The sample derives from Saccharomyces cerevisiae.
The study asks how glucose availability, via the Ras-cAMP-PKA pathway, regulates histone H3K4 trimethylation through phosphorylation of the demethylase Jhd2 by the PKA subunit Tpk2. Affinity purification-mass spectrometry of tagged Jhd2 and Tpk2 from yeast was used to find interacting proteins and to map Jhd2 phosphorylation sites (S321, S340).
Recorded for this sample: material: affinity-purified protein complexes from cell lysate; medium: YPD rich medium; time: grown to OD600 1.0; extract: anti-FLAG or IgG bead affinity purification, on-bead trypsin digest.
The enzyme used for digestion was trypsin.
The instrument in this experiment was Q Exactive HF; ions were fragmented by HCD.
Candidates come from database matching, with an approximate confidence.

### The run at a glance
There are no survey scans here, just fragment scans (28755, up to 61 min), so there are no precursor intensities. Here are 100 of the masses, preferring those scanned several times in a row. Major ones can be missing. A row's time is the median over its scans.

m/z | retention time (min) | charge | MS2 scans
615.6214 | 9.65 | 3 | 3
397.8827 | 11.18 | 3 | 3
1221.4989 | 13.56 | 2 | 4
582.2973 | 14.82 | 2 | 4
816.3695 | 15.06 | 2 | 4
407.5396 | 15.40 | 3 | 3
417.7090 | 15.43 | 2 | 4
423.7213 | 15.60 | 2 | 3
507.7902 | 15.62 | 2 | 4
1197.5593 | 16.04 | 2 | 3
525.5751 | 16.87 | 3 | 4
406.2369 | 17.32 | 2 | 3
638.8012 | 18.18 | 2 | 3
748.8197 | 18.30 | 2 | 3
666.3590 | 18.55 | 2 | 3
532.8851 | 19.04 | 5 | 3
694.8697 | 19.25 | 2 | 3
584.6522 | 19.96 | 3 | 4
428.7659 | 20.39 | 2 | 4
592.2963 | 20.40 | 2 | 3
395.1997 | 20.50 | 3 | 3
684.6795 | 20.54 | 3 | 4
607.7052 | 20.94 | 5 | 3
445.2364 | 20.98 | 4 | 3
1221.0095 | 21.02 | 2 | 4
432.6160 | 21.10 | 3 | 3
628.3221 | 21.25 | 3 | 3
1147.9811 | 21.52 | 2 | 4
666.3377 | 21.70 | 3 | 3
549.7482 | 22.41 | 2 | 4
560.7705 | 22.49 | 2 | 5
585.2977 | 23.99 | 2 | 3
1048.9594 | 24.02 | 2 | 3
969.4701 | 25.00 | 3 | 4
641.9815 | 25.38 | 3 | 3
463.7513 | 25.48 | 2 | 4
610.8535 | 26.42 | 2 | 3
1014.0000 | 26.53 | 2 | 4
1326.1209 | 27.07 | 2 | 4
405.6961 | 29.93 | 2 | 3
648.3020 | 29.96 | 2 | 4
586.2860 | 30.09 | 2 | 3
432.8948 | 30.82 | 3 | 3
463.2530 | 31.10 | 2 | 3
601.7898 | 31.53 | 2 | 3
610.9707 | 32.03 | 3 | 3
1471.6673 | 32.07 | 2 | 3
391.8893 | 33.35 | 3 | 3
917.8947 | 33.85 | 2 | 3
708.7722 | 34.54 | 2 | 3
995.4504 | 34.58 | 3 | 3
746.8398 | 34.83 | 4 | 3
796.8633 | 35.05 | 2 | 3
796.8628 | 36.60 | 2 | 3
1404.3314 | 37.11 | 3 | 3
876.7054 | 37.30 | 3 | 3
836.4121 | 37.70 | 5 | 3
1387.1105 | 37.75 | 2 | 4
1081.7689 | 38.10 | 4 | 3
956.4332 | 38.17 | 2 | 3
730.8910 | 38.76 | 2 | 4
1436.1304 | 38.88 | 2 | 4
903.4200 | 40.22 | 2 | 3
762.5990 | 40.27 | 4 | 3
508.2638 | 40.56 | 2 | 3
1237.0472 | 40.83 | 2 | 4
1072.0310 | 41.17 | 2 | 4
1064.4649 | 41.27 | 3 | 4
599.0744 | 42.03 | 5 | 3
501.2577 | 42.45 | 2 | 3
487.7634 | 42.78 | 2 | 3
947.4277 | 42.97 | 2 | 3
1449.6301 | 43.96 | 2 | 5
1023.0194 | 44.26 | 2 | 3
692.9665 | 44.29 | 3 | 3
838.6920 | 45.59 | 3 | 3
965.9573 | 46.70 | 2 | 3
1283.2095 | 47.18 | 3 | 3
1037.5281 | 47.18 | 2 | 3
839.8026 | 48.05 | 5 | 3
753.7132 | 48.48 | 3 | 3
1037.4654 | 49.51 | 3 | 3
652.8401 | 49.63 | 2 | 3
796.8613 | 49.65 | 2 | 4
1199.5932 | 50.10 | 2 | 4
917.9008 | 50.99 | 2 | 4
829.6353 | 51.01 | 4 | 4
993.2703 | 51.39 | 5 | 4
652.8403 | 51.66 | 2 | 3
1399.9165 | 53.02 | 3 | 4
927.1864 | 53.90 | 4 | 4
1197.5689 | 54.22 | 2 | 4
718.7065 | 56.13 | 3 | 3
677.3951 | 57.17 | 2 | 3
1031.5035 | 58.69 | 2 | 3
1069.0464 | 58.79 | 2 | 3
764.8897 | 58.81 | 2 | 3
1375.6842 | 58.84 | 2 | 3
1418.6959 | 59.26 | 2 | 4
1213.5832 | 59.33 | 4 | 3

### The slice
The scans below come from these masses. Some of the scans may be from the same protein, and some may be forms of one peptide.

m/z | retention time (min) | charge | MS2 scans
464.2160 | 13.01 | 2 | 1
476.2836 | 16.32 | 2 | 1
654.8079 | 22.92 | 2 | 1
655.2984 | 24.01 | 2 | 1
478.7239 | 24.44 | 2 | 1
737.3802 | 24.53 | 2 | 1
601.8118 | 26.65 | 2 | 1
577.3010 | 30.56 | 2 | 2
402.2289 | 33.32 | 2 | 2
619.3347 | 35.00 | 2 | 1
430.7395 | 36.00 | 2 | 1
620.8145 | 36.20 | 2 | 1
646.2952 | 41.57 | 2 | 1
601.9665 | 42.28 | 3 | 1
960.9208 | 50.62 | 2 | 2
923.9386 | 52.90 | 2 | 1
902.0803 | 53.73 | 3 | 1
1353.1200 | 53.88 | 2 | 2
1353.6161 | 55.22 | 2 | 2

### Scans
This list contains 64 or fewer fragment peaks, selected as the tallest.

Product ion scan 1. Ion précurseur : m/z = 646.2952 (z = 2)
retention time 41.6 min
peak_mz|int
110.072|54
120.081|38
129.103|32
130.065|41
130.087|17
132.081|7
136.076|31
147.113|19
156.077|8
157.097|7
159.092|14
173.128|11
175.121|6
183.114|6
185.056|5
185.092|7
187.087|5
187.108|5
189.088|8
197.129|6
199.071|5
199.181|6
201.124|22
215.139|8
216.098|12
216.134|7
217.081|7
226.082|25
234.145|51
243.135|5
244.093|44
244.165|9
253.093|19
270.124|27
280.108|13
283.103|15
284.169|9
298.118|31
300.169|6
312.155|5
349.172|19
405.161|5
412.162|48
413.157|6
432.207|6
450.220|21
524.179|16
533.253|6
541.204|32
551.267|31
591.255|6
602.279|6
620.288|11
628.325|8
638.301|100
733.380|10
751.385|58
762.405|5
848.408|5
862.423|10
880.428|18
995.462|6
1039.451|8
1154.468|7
Proposed peptide: [Gln->pyro-Glu]-QWNELSTTDSK 99%
Interpreted peaks: 147.113 = y1, 234.145 = y2, 349.172 = y3, 450.220 = y4, 551.267 = y5, 638.301 = y6, 751.385 = y7, 880.428 = y8, 298.118 = b2, 412.162 = b3, 541.204 = b4, 129.103 = y1-H2O, 130.087 = y1-NH3, 216.134 = y2-H2O, 432.207 = y4-H2O, 533.253 = y5-H2O, 620.288 = y6-H2O, 733.380 = y7-H2O, 862.423 = y8-H2O, 280.108 = b2-H2O, 524.179 = b4-NH3, 270.124 = a2, 173.128 = int LS-CO, 183.114 = int LS-H2O, 189.088 = int ST, 199.071 = int TD-H2O, 201.124 = int LS, 215.139 = int EL-CO, 216.098 = int NE-CO, 217.081 = int TD, 226.082 = int NE-H2O, 243.135 = int EL, 244.093 = int NE, 405.161 = int STTD, 159.092 = Imm-W

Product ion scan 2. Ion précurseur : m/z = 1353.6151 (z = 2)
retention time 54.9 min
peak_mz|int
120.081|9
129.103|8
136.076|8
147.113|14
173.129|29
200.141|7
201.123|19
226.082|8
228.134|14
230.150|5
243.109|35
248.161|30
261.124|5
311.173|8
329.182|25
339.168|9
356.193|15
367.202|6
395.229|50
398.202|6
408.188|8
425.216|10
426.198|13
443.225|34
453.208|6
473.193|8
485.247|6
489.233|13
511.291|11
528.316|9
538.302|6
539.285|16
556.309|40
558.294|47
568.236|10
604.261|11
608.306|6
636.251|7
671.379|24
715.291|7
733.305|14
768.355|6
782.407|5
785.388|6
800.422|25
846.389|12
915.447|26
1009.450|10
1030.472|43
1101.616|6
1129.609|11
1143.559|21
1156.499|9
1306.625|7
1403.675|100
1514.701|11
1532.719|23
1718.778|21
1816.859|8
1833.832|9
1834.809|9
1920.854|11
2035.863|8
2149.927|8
Proposed peptide: SIQNLNN[Deamidated]SDGEEPYIDDELYFTK at M+1 85%
Interpreted peaks: 147.113 = y1, 248.161 = y2, 395.229 = y3, 558.294 = y4, 671.379 = y5, 800.422 = y6, 915.447 = y7, 1030.472 = y8, 1143.559 = y9, 1306.625 = y10, 1403.675 = y11, 1532.719 = y12, 1718.778 = y14, 1920.854 = y16, 2035.863 = y17, 2149.927 = y18, 201.123 = b2, 329.182 = b3, 443.225 = b4, 556.309 = b5, 785.388 = b7, 129.103 = y1-H2O, 230.150 = y2-H2O, 782.407 = y6-H2O, 1514.701 = y12-H2O, 311.173 = b3-H2O, 425.216 = b4-H2O, 426.198 = b4-NH3, 538.302 = b5-H2O, 539.285 = b5-NH3, 768.355 = b7-NH3, 173.129 = a2, 528.316 = a5, 200.141 = int NL-CO, 228.134 = int NL, 243.109 = int QN, 261.124 = int PY, 356.193 = int IQN, 489.233 = int PYID, 604.261 = int PYIDD, 733.305 = int PYIDDE, 120.081 = Imm-F, 136.076 = Imm-Y

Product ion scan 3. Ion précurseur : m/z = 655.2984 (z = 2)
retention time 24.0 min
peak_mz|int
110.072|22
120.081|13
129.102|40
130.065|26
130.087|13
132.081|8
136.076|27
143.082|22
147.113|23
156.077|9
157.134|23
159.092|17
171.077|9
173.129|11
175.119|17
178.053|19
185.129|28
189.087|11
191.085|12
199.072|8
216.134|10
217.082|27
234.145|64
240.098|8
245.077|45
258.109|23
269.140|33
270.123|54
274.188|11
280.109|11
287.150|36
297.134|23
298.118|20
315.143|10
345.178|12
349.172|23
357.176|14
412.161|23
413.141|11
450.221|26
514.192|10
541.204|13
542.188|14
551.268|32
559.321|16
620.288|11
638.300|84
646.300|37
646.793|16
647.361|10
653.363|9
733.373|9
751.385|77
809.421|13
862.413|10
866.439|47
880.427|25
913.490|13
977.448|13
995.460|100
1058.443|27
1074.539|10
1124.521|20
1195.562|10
Against scan 1, the neutral mass is about 18.01 Da heavier. Shared peaks include that scan's y1, y2, y3, y4, y5, y6, y7 and y8.
Proposed peptide: QWN[Deamidated]ELSTTDSK 99%
Interpreted peaks: 147.113 = y1, 234.145 = y2, 349.172 = y3, 450.221 = y4, 551.268 = y5, 638.300 = y6, 751.385 = y7, 880.427 = y8, 995.460 = y9, 315.143 = b2, 129.102 = y1-H2O, 130.087 = y1-NH3, 216.134 = y2-H2O, 620.288 = y6-H2O, 733.373 = y7-H2O, 862.413 = y8-H2O, 977.448 = y9-H2O, 297.134 = b2-H2O, 298.118 = b2-NH3, 412.161 = b3-H2O, 413.141 = b3-NH3, 541.204 = b4-H2O, 542.188 = b4-NH3, 1058.443 = b9-H2O, 287.150 = a2, 646.300 = p-H2O++, 171.077 = int ST-H2O, 189.087 = int ST, 199.072 = int TD-H2O, 217.082 = int TD, 245.077 = int N[Deamidated]E, 159.092 = Imm-W

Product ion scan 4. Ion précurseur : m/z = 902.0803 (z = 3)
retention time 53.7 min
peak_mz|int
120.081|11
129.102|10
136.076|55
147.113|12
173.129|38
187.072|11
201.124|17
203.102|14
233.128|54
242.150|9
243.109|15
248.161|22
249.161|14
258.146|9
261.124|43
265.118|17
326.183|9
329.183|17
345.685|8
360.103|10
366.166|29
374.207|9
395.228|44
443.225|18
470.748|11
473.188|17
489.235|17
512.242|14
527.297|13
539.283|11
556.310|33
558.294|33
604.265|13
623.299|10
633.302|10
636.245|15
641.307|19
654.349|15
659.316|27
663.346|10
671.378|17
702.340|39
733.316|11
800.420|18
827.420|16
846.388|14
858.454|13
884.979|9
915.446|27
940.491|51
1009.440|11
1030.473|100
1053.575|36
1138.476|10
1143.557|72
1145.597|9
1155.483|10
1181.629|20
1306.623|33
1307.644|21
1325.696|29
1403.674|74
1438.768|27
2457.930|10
Proposed peptide: SIQNLNNSDGEEPYIDDELYFTK 99%
Interpreted peaks: 147.113 = y1, 248.161 = y2, 395.228 = y3, 558.294 = y4, 671.378 = y5, 800.420 = y6, 915.446 = y7, 1030.473 = y8, 1143.557 = y9, 1306.623 = y10, 1403.674 = y11, 702.340 = y11++, 201.124 = b2, 329.183 = b3, 443.225 = b4, 556.310 = b5, 129.102 = y1-H2O, 654.349 = y5-NH3, 1009.440 = y17-NH3++, 539.283 = b5-NH3, 1155.483 = b11-NH3, 173.129 = a2, 187.072 = int GE, 233.128 = int PY-CO, 242.150 = int IQ, 243.109 = int QN, 261.124 = int PY, 360.103 = int DDE, 374.207 = int PYI, 473.188 = int IDDE, 489.235 = int PYID, 604.265 = int PYIDD, 120.081 = Imm-F, 136.076 = Imm-Y

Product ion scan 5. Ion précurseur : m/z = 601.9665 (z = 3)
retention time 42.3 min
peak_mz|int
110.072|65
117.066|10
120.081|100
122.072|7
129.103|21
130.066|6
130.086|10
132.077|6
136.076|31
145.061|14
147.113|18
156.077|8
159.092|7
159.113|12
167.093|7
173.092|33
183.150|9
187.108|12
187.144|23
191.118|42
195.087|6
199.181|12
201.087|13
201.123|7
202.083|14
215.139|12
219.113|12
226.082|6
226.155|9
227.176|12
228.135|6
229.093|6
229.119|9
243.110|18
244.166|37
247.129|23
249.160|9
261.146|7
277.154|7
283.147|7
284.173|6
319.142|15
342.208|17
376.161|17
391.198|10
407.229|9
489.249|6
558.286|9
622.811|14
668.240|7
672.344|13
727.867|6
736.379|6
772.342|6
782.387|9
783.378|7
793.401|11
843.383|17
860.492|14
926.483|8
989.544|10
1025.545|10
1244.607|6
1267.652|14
Proposed peptide: AFNQVEIRPEMLGHY 99%
Interpreted peaks: 319.142 = y2, 376.161 = y3, 489.249 = y4, 558.286 = y9++, 1244.607 = y10, 622.811 = y10++, 672.344 = y11++, 736.379 = y12++, 793.401 = y13++, 219.113 = b2, 727.867 = y12-NH3++, 191.118 = a2, 110.072 = Imm-H, 120.081 = Imm-F, 136.076 = Imm-Y

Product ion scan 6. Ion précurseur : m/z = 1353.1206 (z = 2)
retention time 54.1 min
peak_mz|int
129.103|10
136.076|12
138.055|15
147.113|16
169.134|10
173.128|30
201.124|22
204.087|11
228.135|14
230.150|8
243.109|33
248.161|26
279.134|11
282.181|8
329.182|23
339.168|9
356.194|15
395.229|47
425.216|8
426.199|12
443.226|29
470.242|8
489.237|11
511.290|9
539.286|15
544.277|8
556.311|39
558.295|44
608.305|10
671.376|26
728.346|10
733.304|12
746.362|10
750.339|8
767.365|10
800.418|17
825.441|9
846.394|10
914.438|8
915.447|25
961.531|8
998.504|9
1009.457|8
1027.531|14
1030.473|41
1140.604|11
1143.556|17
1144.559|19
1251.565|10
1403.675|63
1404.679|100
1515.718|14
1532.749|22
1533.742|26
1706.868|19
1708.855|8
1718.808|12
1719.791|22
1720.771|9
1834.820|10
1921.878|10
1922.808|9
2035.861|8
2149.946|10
Proposed peptide: SIQNLNNSDGEEPYIDDELYFTK at M+1 95%
Interpreted peaks: 147.113 = y1, 248.161 = y2, 395.229 = y3, 558.295 = y4, 671.376 = y5, 800.418 = y6, 915.447 = y7, 1030.473 = y8, 1143.556 = y9, 1403.675 = y11, 201.124 = b2, 329.182 = b3, 443.226 = b4, 556.311 = b5, 129.103 = y1-H2O, 230.150 = y2-H2O, 425.216 = b4-H2O, 426.199 = b4-NH3, 539.286 = b5-NH3, 767.365 = b7-NH3, 173.128 = a2, 228.135 = int NL, 243.109 = int QN, 356.194 = int IQN, 489.237 = int PYID, 733.304 = int PYIDDE, 136.076 = Imm-Y, 1144.559 = y9 isotope, 1404.679 = y11 isotope

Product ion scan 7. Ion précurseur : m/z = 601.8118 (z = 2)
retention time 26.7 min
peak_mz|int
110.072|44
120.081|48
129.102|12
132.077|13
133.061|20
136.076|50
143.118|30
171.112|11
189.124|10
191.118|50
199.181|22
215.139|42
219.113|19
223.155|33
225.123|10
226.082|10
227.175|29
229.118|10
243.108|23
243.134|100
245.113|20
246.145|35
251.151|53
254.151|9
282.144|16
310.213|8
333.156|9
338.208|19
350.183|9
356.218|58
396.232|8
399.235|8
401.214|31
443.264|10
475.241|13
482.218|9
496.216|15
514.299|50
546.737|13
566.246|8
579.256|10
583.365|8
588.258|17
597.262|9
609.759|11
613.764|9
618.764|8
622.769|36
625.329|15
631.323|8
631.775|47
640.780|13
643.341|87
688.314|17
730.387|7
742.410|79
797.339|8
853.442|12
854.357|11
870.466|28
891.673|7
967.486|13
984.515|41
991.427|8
Proposed peptide: AFNQVEIRPE 99%
Interpreted peaks: 245.113 = y2, 401.214 = y3, 514.299 = y4, 643.341 = y5, 742.410 = y6, 870.466 = y7, 984.515 = y8, 219.113 = b2, 333.156 = b3, 625.329 = y5-H2O, 853.442 = y7-NH3, 967.486 = y8-NH3, 191.118 = a2, 399.235 = int EIR, 120.081 = Imm-F

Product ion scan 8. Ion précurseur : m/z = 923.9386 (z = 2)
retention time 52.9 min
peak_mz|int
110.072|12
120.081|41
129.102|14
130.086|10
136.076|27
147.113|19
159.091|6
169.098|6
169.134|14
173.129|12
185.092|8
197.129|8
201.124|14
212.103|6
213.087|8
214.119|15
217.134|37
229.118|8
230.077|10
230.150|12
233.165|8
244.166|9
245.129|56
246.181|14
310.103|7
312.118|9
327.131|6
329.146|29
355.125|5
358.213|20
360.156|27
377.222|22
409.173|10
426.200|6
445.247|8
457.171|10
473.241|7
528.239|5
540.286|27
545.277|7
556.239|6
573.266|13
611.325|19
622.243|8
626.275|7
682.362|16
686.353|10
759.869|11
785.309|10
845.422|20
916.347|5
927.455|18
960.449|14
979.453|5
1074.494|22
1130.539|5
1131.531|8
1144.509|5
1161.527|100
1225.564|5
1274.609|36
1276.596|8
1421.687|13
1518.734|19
Proposed peptide: VNDPFISNDYAAYMVK 99%
Interpreted peaks: 147.113 = y1, 246.181 = y2, 377.222 = y3, 540.286 = y4, 611.325 = y5, 682.362 = y6, 845.422 = y7, 960.449 = y8, 1074.494 = y9, 1161.527 = y10, 1274.609 = y11, 1421.687 = y12, 1518.734 = y13, 759.869 = y13++, 214.119 = b2, 329.146 = b3, 426.200 = b4, 573.266 = b5, 686.353 = b6, 129.102 = y1-H2O, 130.086 = y1-NH3, 1144.509 = y10-NH3, 312.118 = b3-NH3, 409.173 = b4-NH3, 556.239 = b5-NH3, 173.129 = int IS-CO, 185.092 = int DP-CO, 201.124 = int IS, 213.087 = int DP, 217.134 = int PF-CO, 230.077 = int ND, 245.129 = int PF, 327.131 = int NDP, 358.213 = int PFI, 360.156 = int DPF, 445.247 = int PFIS, 473.241 = int DPFI, 120.081 = Imm-F, 136.076 = Imm-Y

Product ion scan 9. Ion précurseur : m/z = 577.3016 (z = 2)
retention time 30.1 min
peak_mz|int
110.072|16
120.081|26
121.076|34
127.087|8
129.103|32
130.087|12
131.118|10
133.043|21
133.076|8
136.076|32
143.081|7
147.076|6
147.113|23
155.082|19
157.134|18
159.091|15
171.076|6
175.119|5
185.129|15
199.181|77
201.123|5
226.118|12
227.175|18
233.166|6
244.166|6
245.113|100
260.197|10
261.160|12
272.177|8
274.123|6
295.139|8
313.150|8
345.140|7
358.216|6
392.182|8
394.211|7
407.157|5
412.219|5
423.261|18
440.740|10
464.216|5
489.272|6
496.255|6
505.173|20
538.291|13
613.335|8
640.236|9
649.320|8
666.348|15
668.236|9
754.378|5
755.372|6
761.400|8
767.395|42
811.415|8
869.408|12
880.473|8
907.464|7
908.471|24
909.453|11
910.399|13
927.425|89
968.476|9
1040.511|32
Proposed peptide: ILC[Carbamidomethyl]TQDYLK 99%
Interpreted peaks: 147.113 = y1, 260.197 = y2, 423.261 = y3, 538.291 = y4, 666.348 = y5, 767.395 = y6, 927.425 = y7, 464.216 = y7++, 1040.511 = y8, 227.175 = b2, 129.103 = y1-H2O, 130.087 = y1-NH3, 649.320 = y5-NH3, 910.399 = y7-NH3, 199.181 = a2, 345.140 = int TQD, 392.182 = int DYL, 407.157 = int QDY, 505.173 = int C[Carbamidomethyl]TQD, 133.043 = Imm-C(cam), 136.076 = Imm-Y

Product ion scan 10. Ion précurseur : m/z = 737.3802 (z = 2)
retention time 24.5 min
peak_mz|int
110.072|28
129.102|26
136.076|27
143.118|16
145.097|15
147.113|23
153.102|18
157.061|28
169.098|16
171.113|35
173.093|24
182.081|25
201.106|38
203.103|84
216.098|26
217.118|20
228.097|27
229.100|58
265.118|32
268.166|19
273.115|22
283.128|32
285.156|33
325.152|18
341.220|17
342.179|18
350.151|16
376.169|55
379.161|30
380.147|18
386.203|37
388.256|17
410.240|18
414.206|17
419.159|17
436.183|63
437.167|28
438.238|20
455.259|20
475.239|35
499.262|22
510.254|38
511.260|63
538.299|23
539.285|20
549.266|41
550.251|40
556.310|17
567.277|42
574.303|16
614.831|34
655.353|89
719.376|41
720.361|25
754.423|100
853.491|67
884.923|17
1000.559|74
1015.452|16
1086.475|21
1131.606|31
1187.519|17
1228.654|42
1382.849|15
Proposed peptide: SSAPMFVVGVNHTK 99%
Interpreted peaks: 147.113 = y1, 499.262 = y4, 655.353 = y6, 754.423 = y7, 853.491 = y8, 1000.559 = y9, 1131.606 = y10, 1228.654 = y11, 614.831 = y11++, 129.102 = y1-H2O, 157.061 = b2-H2O, 228.097 = b3-H2O, 325.152 = b4-H2O, 376.169 = int PMF, 475.239 = int PMFV, 574.303 = int PMFVV, 110.072 = Imm-H

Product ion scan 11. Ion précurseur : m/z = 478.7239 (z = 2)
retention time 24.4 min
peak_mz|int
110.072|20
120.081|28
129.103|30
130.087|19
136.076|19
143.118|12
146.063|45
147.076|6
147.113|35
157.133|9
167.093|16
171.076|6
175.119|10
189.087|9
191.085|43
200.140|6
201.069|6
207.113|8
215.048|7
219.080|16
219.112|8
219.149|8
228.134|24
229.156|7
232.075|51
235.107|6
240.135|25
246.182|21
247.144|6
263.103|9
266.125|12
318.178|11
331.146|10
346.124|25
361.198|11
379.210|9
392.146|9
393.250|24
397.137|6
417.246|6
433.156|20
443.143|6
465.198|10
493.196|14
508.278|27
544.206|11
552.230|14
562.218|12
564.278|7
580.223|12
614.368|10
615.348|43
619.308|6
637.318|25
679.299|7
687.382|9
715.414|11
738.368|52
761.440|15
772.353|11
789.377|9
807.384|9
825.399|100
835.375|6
Proposed peptide: MSTEDFVK 99%
Interpreted peaks: 147.113 = y1, 246.182 = y2, 393.250 = y3, 508.278 = y4, 637.318 = y5, 738.368 = y6, 825.399 = y7, 219.080 = b2, 129.103 = y1-H2O, 130.087 = y1-NH3, 229.156 = y2-NH3, 619.308 = y5-H2O, 807.384 = y7-H2O, 201.069 = b2-H2O, 191.085 = a2, 346.124 = int TED, 392.146 = int EDF, 433.156 = int STED, 493.196 = int TEDF, 120.081 = Imm-F

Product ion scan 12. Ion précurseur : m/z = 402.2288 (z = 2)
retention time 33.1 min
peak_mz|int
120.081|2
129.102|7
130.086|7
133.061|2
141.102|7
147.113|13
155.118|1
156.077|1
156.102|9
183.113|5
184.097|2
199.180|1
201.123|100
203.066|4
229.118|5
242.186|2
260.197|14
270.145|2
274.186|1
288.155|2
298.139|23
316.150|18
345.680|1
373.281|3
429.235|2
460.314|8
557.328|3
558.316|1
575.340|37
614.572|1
Proposed peptide: DIDSLIK 99%
Interpreted peaks: 147.113 = y1, 260.197 = y2, 373.281 = y3, 460.314 = y4, 575.340 = y5, 229.118 = b2, 129.102 = y1-H2O, 130.086 = y1-NH3, 242.186 = y2-H2O, 557.328 = y5-H2O, 558.316 = y5-NH3, 201.123 = a2, 316.150 = a3, 203.066 = int DS, 429.235 = int IDSL

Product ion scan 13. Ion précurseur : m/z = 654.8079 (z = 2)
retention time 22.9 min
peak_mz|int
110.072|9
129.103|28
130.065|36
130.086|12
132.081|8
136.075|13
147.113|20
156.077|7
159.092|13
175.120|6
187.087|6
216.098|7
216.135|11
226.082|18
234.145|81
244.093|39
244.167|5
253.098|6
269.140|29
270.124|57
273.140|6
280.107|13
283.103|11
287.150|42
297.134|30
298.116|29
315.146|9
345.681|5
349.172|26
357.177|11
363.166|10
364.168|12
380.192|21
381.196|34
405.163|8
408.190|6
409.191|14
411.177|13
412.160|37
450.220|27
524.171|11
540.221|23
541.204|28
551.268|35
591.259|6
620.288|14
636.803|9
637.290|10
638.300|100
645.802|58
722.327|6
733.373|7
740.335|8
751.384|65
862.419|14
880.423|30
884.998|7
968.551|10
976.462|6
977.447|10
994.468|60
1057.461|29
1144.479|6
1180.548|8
Against scan 3, the neutral mass is about 0.98 Da lighter. Shared peaks include that scan's y1, y2, y3, y4, y5, y6, y7 and y8. Shifted by that mass: scan 3's y9 to 994.468.
Proposed peptide: QWNELSTTDSK 99%
Interpreted peaks: 147.113 = y1, 234.145 = y2, 349.172 = y3, 450.220 = y4, 551.268 = y5, 638.300 = y6, 751.384 = y7, 880.423 = y8, 994.468 = y9, 1180.548 = y10, 315.146 = b2, 129.103 = y1-H2O, 130.086 = y1-NH3, 216.135 = y2-H2O, 620.288 = y6-H2O, 733.373 = y7-H2O, 862.419 = y8-H2O, 976.462 = y9-H2O, 977.447 = y9-NH3, 297.134 = b2-H2O, 298.116 = b2-NH3, 411.177 = b3-H2O, 412.160 = b3-NH3, 540.221 = b4-H2O, 541.204 = b4-NH3, 740.335 = b6-H2O, 1057.461 = b9-H2O, 287.150 = a2, 645.802 = p-H2O++, 216.098 = int NE-CO, 226.082 = int NE-H2O, 244.093 = int NE, 357.177 = int NEL, 405.163 = int STTD, 159.092 = Imm-W

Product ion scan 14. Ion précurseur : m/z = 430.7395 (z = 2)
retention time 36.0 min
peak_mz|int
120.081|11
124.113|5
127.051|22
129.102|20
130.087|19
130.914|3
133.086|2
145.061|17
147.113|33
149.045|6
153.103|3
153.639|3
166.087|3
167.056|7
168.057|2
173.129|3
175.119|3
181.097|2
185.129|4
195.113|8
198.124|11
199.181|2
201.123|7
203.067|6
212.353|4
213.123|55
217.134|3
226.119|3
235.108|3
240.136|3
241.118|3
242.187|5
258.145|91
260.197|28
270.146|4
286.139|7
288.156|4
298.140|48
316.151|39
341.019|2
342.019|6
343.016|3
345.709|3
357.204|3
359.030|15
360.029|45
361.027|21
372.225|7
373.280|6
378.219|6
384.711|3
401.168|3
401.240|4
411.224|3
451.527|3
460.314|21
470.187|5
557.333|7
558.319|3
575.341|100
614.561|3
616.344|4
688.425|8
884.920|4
Proposed peptide: [Carbamidomethyl]-DIDSLIK 45%; D[Carbamidomethyl]IDSLIK 45%
Same sequence; the site is what is uncertain.
Interpreted peaks for the leading candidate: 147.113 = y1, 260.197 = y2, 373.280 = y3, 460.314 = y4, 575.341 = y5, 688.425 = y6, 286.139 = b2, 401.168 = b3, 129.102 = y1-H2O, 130.087 = y1-NH3, 242.187 = y2-H2O, 557.333 = y5-H2O, 558.319 = y5-NH3, 470.187 = b4-H2O, 145.061 = a1, 258.145 = a2, 173.129 = int SL-CO, 201.123 = int SL, 203.067 = int DS, 298.140 = int IDS-H2O, 316.151 = int IDS

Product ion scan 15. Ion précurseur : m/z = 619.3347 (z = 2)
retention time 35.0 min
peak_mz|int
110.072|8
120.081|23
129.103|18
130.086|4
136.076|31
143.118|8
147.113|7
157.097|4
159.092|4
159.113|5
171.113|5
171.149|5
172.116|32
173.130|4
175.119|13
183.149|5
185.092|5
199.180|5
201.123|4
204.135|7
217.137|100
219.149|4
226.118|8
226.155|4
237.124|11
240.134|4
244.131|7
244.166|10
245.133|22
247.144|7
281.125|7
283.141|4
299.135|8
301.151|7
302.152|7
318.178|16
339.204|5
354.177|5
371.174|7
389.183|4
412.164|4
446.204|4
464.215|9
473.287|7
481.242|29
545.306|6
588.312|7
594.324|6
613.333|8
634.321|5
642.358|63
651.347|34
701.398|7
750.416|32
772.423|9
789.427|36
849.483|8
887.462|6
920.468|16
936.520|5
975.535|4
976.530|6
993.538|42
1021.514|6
Proposed peptide: MIGSVVGIYNGK 99%
Interpreted peaks: 147.113 = y1, 204.135 = y2, 318.178 = y3, 481.242 = y4, 594.324 = y5, 651.347 = y6, 750.416 = y7, 849.483 = y8, 936.520 = y9, 993.538 = y10, 245.133 = b2, 302.152 = b3, 389.183 = b4, 129.103 = y1-H2O, 130.086 = y1-NH3, 301.151 = y3-NH3, 464.215 = y4-NH3, 634.321 = y6-NH3, 975.535 = y10-H2O, 545.306 = y11-NH3++, 371.174 = b4-H2O, 217.137 = a2, 143.118 = int IG-CO, 157.097 = int VG, 171.113 = int IG, 226.118 = int GSV-H2O, 244.131 = int GSV, 136.076 = Imm-Y

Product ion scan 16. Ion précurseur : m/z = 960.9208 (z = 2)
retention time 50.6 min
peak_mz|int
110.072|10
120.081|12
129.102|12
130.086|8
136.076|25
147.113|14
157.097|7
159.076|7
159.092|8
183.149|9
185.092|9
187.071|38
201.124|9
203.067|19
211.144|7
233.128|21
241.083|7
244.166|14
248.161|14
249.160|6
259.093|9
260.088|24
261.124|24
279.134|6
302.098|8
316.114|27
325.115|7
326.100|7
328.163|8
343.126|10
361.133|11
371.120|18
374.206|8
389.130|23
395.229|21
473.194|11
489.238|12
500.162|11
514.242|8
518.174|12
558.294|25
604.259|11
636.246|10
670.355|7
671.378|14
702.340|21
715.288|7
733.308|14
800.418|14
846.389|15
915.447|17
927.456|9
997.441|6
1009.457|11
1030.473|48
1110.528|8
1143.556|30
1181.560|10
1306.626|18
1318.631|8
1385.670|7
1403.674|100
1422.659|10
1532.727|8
Compared with scan 4, this peptide measures about 783.39 Da lighter. Shared peaks include scan 4's y5, y6, y7, y8, y9, y10, y11 and y11++.
Proposed peptide: SDGEEPYIDDELYFTK 99%
Interpreted peaks: 147.113 = y1, 248.161 = y2, 395.229 = y3, 558.294 = y4, 671.378 = y5, 800.418 = y6, 915.447 = y7, 1030.473 = y8, 1143.556 = y9, 1306.626 = y10, 1403.674 = y11, 702.340 = y11++, 1532.727 = y12, 203.067 = b2, 260.088 = b3, 389.130 = b4, 518.174 = b5, 129.102 = y1-H2O, 130.086 = y1-NH3, 1385.670 = y11-H2O, 371.120 = b4-H2O, 500.162 = b5-H2O, 361.133 = a4, 159.076 = int GE-CO, 187.071 = int GE, 233.128 = int PY-CO, 241.083 = int EE-H2O, 259.093 = int EE, 261.124 = int PY, 302.098 = int DGE, 316.114 = int GEE, 374.206 = int PYI, 489.238 = int PYID, 604.259 = int PYIDD, 733.308 = int PYIDDE, 120.081 = Imm-F, 136.076 = Imm-Y

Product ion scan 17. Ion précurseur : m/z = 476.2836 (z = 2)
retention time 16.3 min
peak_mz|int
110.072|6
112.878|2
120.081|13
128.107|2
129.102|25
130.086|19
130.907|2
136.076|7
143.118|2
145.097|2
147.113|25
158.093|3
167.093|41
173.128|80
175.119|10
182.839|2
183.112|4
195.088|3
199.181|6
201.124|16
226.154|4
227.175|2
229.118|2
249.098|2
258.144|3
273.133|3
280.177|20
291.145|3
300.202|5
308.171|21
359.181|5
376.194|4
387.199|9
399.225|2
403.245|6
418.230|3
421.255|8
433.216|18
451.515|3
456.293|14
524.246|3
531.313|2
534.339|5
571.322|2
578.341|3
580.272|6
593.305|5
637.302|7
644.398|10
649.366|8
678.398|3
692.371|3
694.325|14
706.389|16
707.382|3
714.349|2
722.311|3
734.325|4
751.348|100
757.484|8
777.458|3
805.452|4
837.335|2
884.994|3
Proposed peptide: H[Carbamidomethyl]IIIDGVK 80%; [Carbamidomethyl]-HIIIDGVK 10%
Same sequence; the site is what is uncertain.
Interpreted peaks for the leading candidate: 147.113 = y1, 418.230 = y4, 531.313 = y5, 644.398 = y6, 757.484 = y7, 308.171 = b2, 421.255 = b3, 534.339 = b4, 649.366 = b5, 706.389 = b6, 805.452 = b7, 129.102 = y1-H2O, 130.086 = y1-NH3, 403.245 = b3-H2O, 167.093 = a1, 280.177 = a2, 678.398 = a6, 777.458 = a7, 399.225 = int IIDG, 110.072 = Imm-H

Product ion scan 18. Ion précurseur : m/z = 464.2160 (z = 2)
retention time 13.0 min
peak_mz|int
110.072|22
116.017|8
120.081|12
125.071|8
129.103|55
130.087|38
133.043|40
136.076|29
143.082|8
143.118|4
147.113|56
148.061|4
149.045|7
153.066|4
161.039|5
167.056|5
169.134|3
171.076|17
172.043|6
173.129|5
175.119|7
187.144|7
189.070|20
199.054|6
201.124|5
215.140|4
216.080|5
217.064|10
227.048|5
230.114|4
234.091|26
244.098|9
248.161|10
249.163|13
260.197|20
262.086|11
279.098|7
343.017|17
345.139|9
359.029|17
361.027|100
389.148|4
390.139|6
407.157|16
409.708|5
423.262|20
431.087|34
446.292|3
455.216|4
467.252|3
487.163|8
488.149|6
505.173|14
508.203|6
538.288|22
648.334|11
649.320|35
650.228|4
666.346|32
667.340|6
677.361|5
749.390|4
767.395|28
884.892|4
Compared with scan 9, this peptide measures about 226.17 Da lighter. Shared peaks include scan 9's y1, y2, y3, y4, y5 and y6.
Proposed peptide: C[Carbamidomethyl]TQDYLK 99%
Interpreted peaks: 147.113 = y1, 260.197 = y2, 423.262 = y3, 538.288 = y4, 666.346 = y5, 767.395 = y6, 262.086 = b2, 505.173 = b4, 129.103 = y1-H2O, 130.087 = y1-NH3, 648.334 = y5-H2O, 649.320 = y5-NH3, 749.390 = y6-H2O, 487.163 = b4-H2O, 488.149 = b4-NH3, 650.228 = b5-H2O, 133.043 = a1, 234.091 = a2, 455.216 = p-H2O++, 230.114 = int TQ, 279.098 = int DY, 345.139 = int TQD, 407.157 = int QDY, 508.203 = int TQDY, 136.076 = Imm-Y

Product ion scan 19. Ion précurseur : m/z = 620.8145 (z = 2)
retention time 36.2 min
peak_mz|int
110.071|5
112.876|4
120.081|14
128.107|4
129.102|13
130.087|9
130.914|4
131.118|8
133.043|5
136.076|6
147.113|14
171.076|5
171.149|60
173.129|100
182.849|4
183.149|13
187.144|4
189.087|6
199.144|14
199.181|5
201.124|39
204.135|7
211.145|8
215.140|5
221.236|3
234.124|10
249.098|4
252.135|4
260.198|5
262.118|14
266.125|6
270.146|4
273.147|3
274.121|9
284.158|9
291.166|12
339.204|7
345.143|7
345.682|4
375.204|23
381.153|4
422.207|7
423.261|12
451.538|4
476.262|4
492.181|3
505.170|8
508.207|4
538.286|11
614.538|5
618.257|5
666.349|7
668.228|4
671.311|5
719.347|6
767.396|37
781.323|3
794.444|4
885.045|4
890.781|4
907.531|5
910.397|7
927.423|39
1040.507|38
Relative to scan 9, this peptide measures about 87.03 Da heavier. The peaks in common include that scan's y1, y2, y3, y4, y5, y6, y7 and y8.
Proposed peptide: SILC[Carbamidomethyl]TQDYLK 99%
Interpreted peaks: 147.113 = y1, 260.198 = y2, 423.261 = y3, 538.286 = y4, 666.349 = y5, 767.396 = y6, 927.423 = y7, 1040.507 = y8, 201.124 = b2, 129.102 = y1-H2O, 130.087 = y1-NH3, 910.397 = y7-NH3, 173.129 = a2, 274.121 = int LC[Carbamidomethyl], 345.143 = int TQD, 505.170 = int C[Carbamidomethyl]TQD, 508.207 = int TQDY, 133.043 = Imm-C(cam), 136.076 = Imm-Y

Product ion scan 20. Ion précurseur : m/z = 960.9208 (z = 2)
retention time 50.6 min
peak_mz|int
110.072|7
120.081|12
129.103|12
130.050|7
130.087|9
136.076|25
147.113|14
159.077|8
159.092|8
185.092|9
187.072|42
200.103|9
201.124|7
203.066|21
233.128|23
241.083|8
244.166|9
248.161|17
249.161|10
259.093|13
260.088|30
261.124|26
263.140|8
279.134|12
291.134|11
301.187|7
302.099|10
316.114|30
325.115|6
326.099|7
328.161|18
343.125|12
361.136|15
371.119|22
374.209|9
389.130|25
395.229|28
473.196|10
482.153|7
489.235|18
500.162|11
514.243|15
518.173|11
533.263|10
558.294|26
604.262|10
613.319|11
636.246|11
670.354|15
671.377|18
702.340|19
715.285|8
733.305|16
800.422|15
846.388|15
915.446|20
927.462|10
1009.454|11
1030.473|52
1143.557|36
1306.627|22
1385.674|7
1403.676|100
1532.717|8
Same precursor as scan 16 and at about the same time. The peaks in common include that scan's y6, y7, y8, y9, y10, y11, y11++ and y12.
Proposed peptide: SDGEEPYIDDELYFTK 99%
Interpreted peaks: 147.113 = y1, 248.161 = y2, 395.229 = y3, 558.294 = y4, 671.377 = y5, 800.422 = y6, 915.446 = y7, 1030.473 = y8, 1143.557 = y9, 1306.627 = y10, 1403.676 = y11, 702.340 = y11++, 1532.717 = y12, 203.066 = b2, 260.088 = b3, 389.130 = b4, 518.173 = b5, 129.103 = y1-H2O, 130.087 = y1-NH3, 1385.674 = y11-H2O, 371.119 = b4-H2O, 500.162 = b5-H2O, 361.136 = a4, 159.077 = int GE-CO, 187.072 = int GE, 233.128 = int PY-CO, 241.083 = int EE-H2O, 259.093 = int EE, 261.124 = int PY, 302.099 = int DGE, 316.114 = int GEE, 374.209 = int PYI, 489.235 = int PYID, 604.262 = int PYIDD, 733.305 = int PYIDDE, 120.081 = Imm-F, 136.076 = Imm-Y

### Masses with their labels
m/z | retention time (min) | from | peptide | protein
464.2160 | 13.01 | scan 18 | C[Carbamidomethyl]TQDYLK | JHD2
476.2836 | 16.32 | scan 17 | H[Carbamidomethyl]IIIDGVK (site uncertain) | TDH1
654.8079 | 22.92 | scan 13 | QWNELSTTDSK | JHD2
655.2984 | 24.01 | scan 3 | QWN[Deamidated]ELSTTDSK | JHD2
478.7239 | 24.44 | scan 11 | MSTEDFVK | RPS15
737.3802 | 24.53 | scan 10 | SSAPMFVVGVNHTK | TDH1
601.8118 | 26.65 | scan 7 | AFNQVEIRPE | RPS15
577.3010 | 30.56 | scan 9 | ILC[Carbamidomethyl]TQDYLK | JHD2
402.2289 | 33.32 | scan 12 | DIDSLIK | JHD2
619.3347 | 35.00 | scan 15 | MIGSVVGIYNGK | RPS15
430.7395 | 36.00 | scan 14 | [Carbamidomethyl]-DIDSLIK (site uncertain) | JHD2
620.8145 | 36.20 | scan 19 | SILC[Carbamidomethyl]TQDYLK | JHD2
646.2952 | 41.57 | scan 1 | [Gln->pyro-Glu]-QWNELSTTDSK | JHD2
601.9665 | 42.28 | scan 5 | AFNQVEIRPEMLGHY | RPS15
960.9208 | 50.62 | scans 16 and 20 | SDGEEPYIDDELYFTK | JHD2
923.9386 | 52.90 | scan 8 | VNDPFISNDYAAYMVK | TDH1
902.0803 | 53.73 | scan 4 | SIQNLNNSDGEEPYIDDELYFTK | JHD2
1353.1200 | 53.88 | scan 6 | SIQNLNNSDGEEPYIDDELYFTK at M+1 | JHD2
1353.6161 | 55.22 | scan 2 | SIQNLNN[Deamidated]SDGEEPYIDDELYFTK at M+1 | JHD2

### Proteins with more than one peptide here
- Scans 1, 2, 3, 4, 6, 9, 12, 13, 14, 16, 18, 19 and 20: 7 peptides of Histone demethylase JHD2 (JHD2, P47156). These scans cover residues 666-676, 678-710 and 714-720 of its 728 residues.
- Scans 5, 7, 11 and 15: 4 peptides of Small ribosomal subunit protein uS19 (RPS15, Q01855). These scans cover residues 28-35 and 89-115 of its 142 residues.
- Scans 8, 10 and 17: 3 peptides of Glyceraldehyde-3-phosphate dehydrogenase 1 (TDH1, P00360). These scans cover residues 31-46, 64-71 and 124-137 of its 332 residues.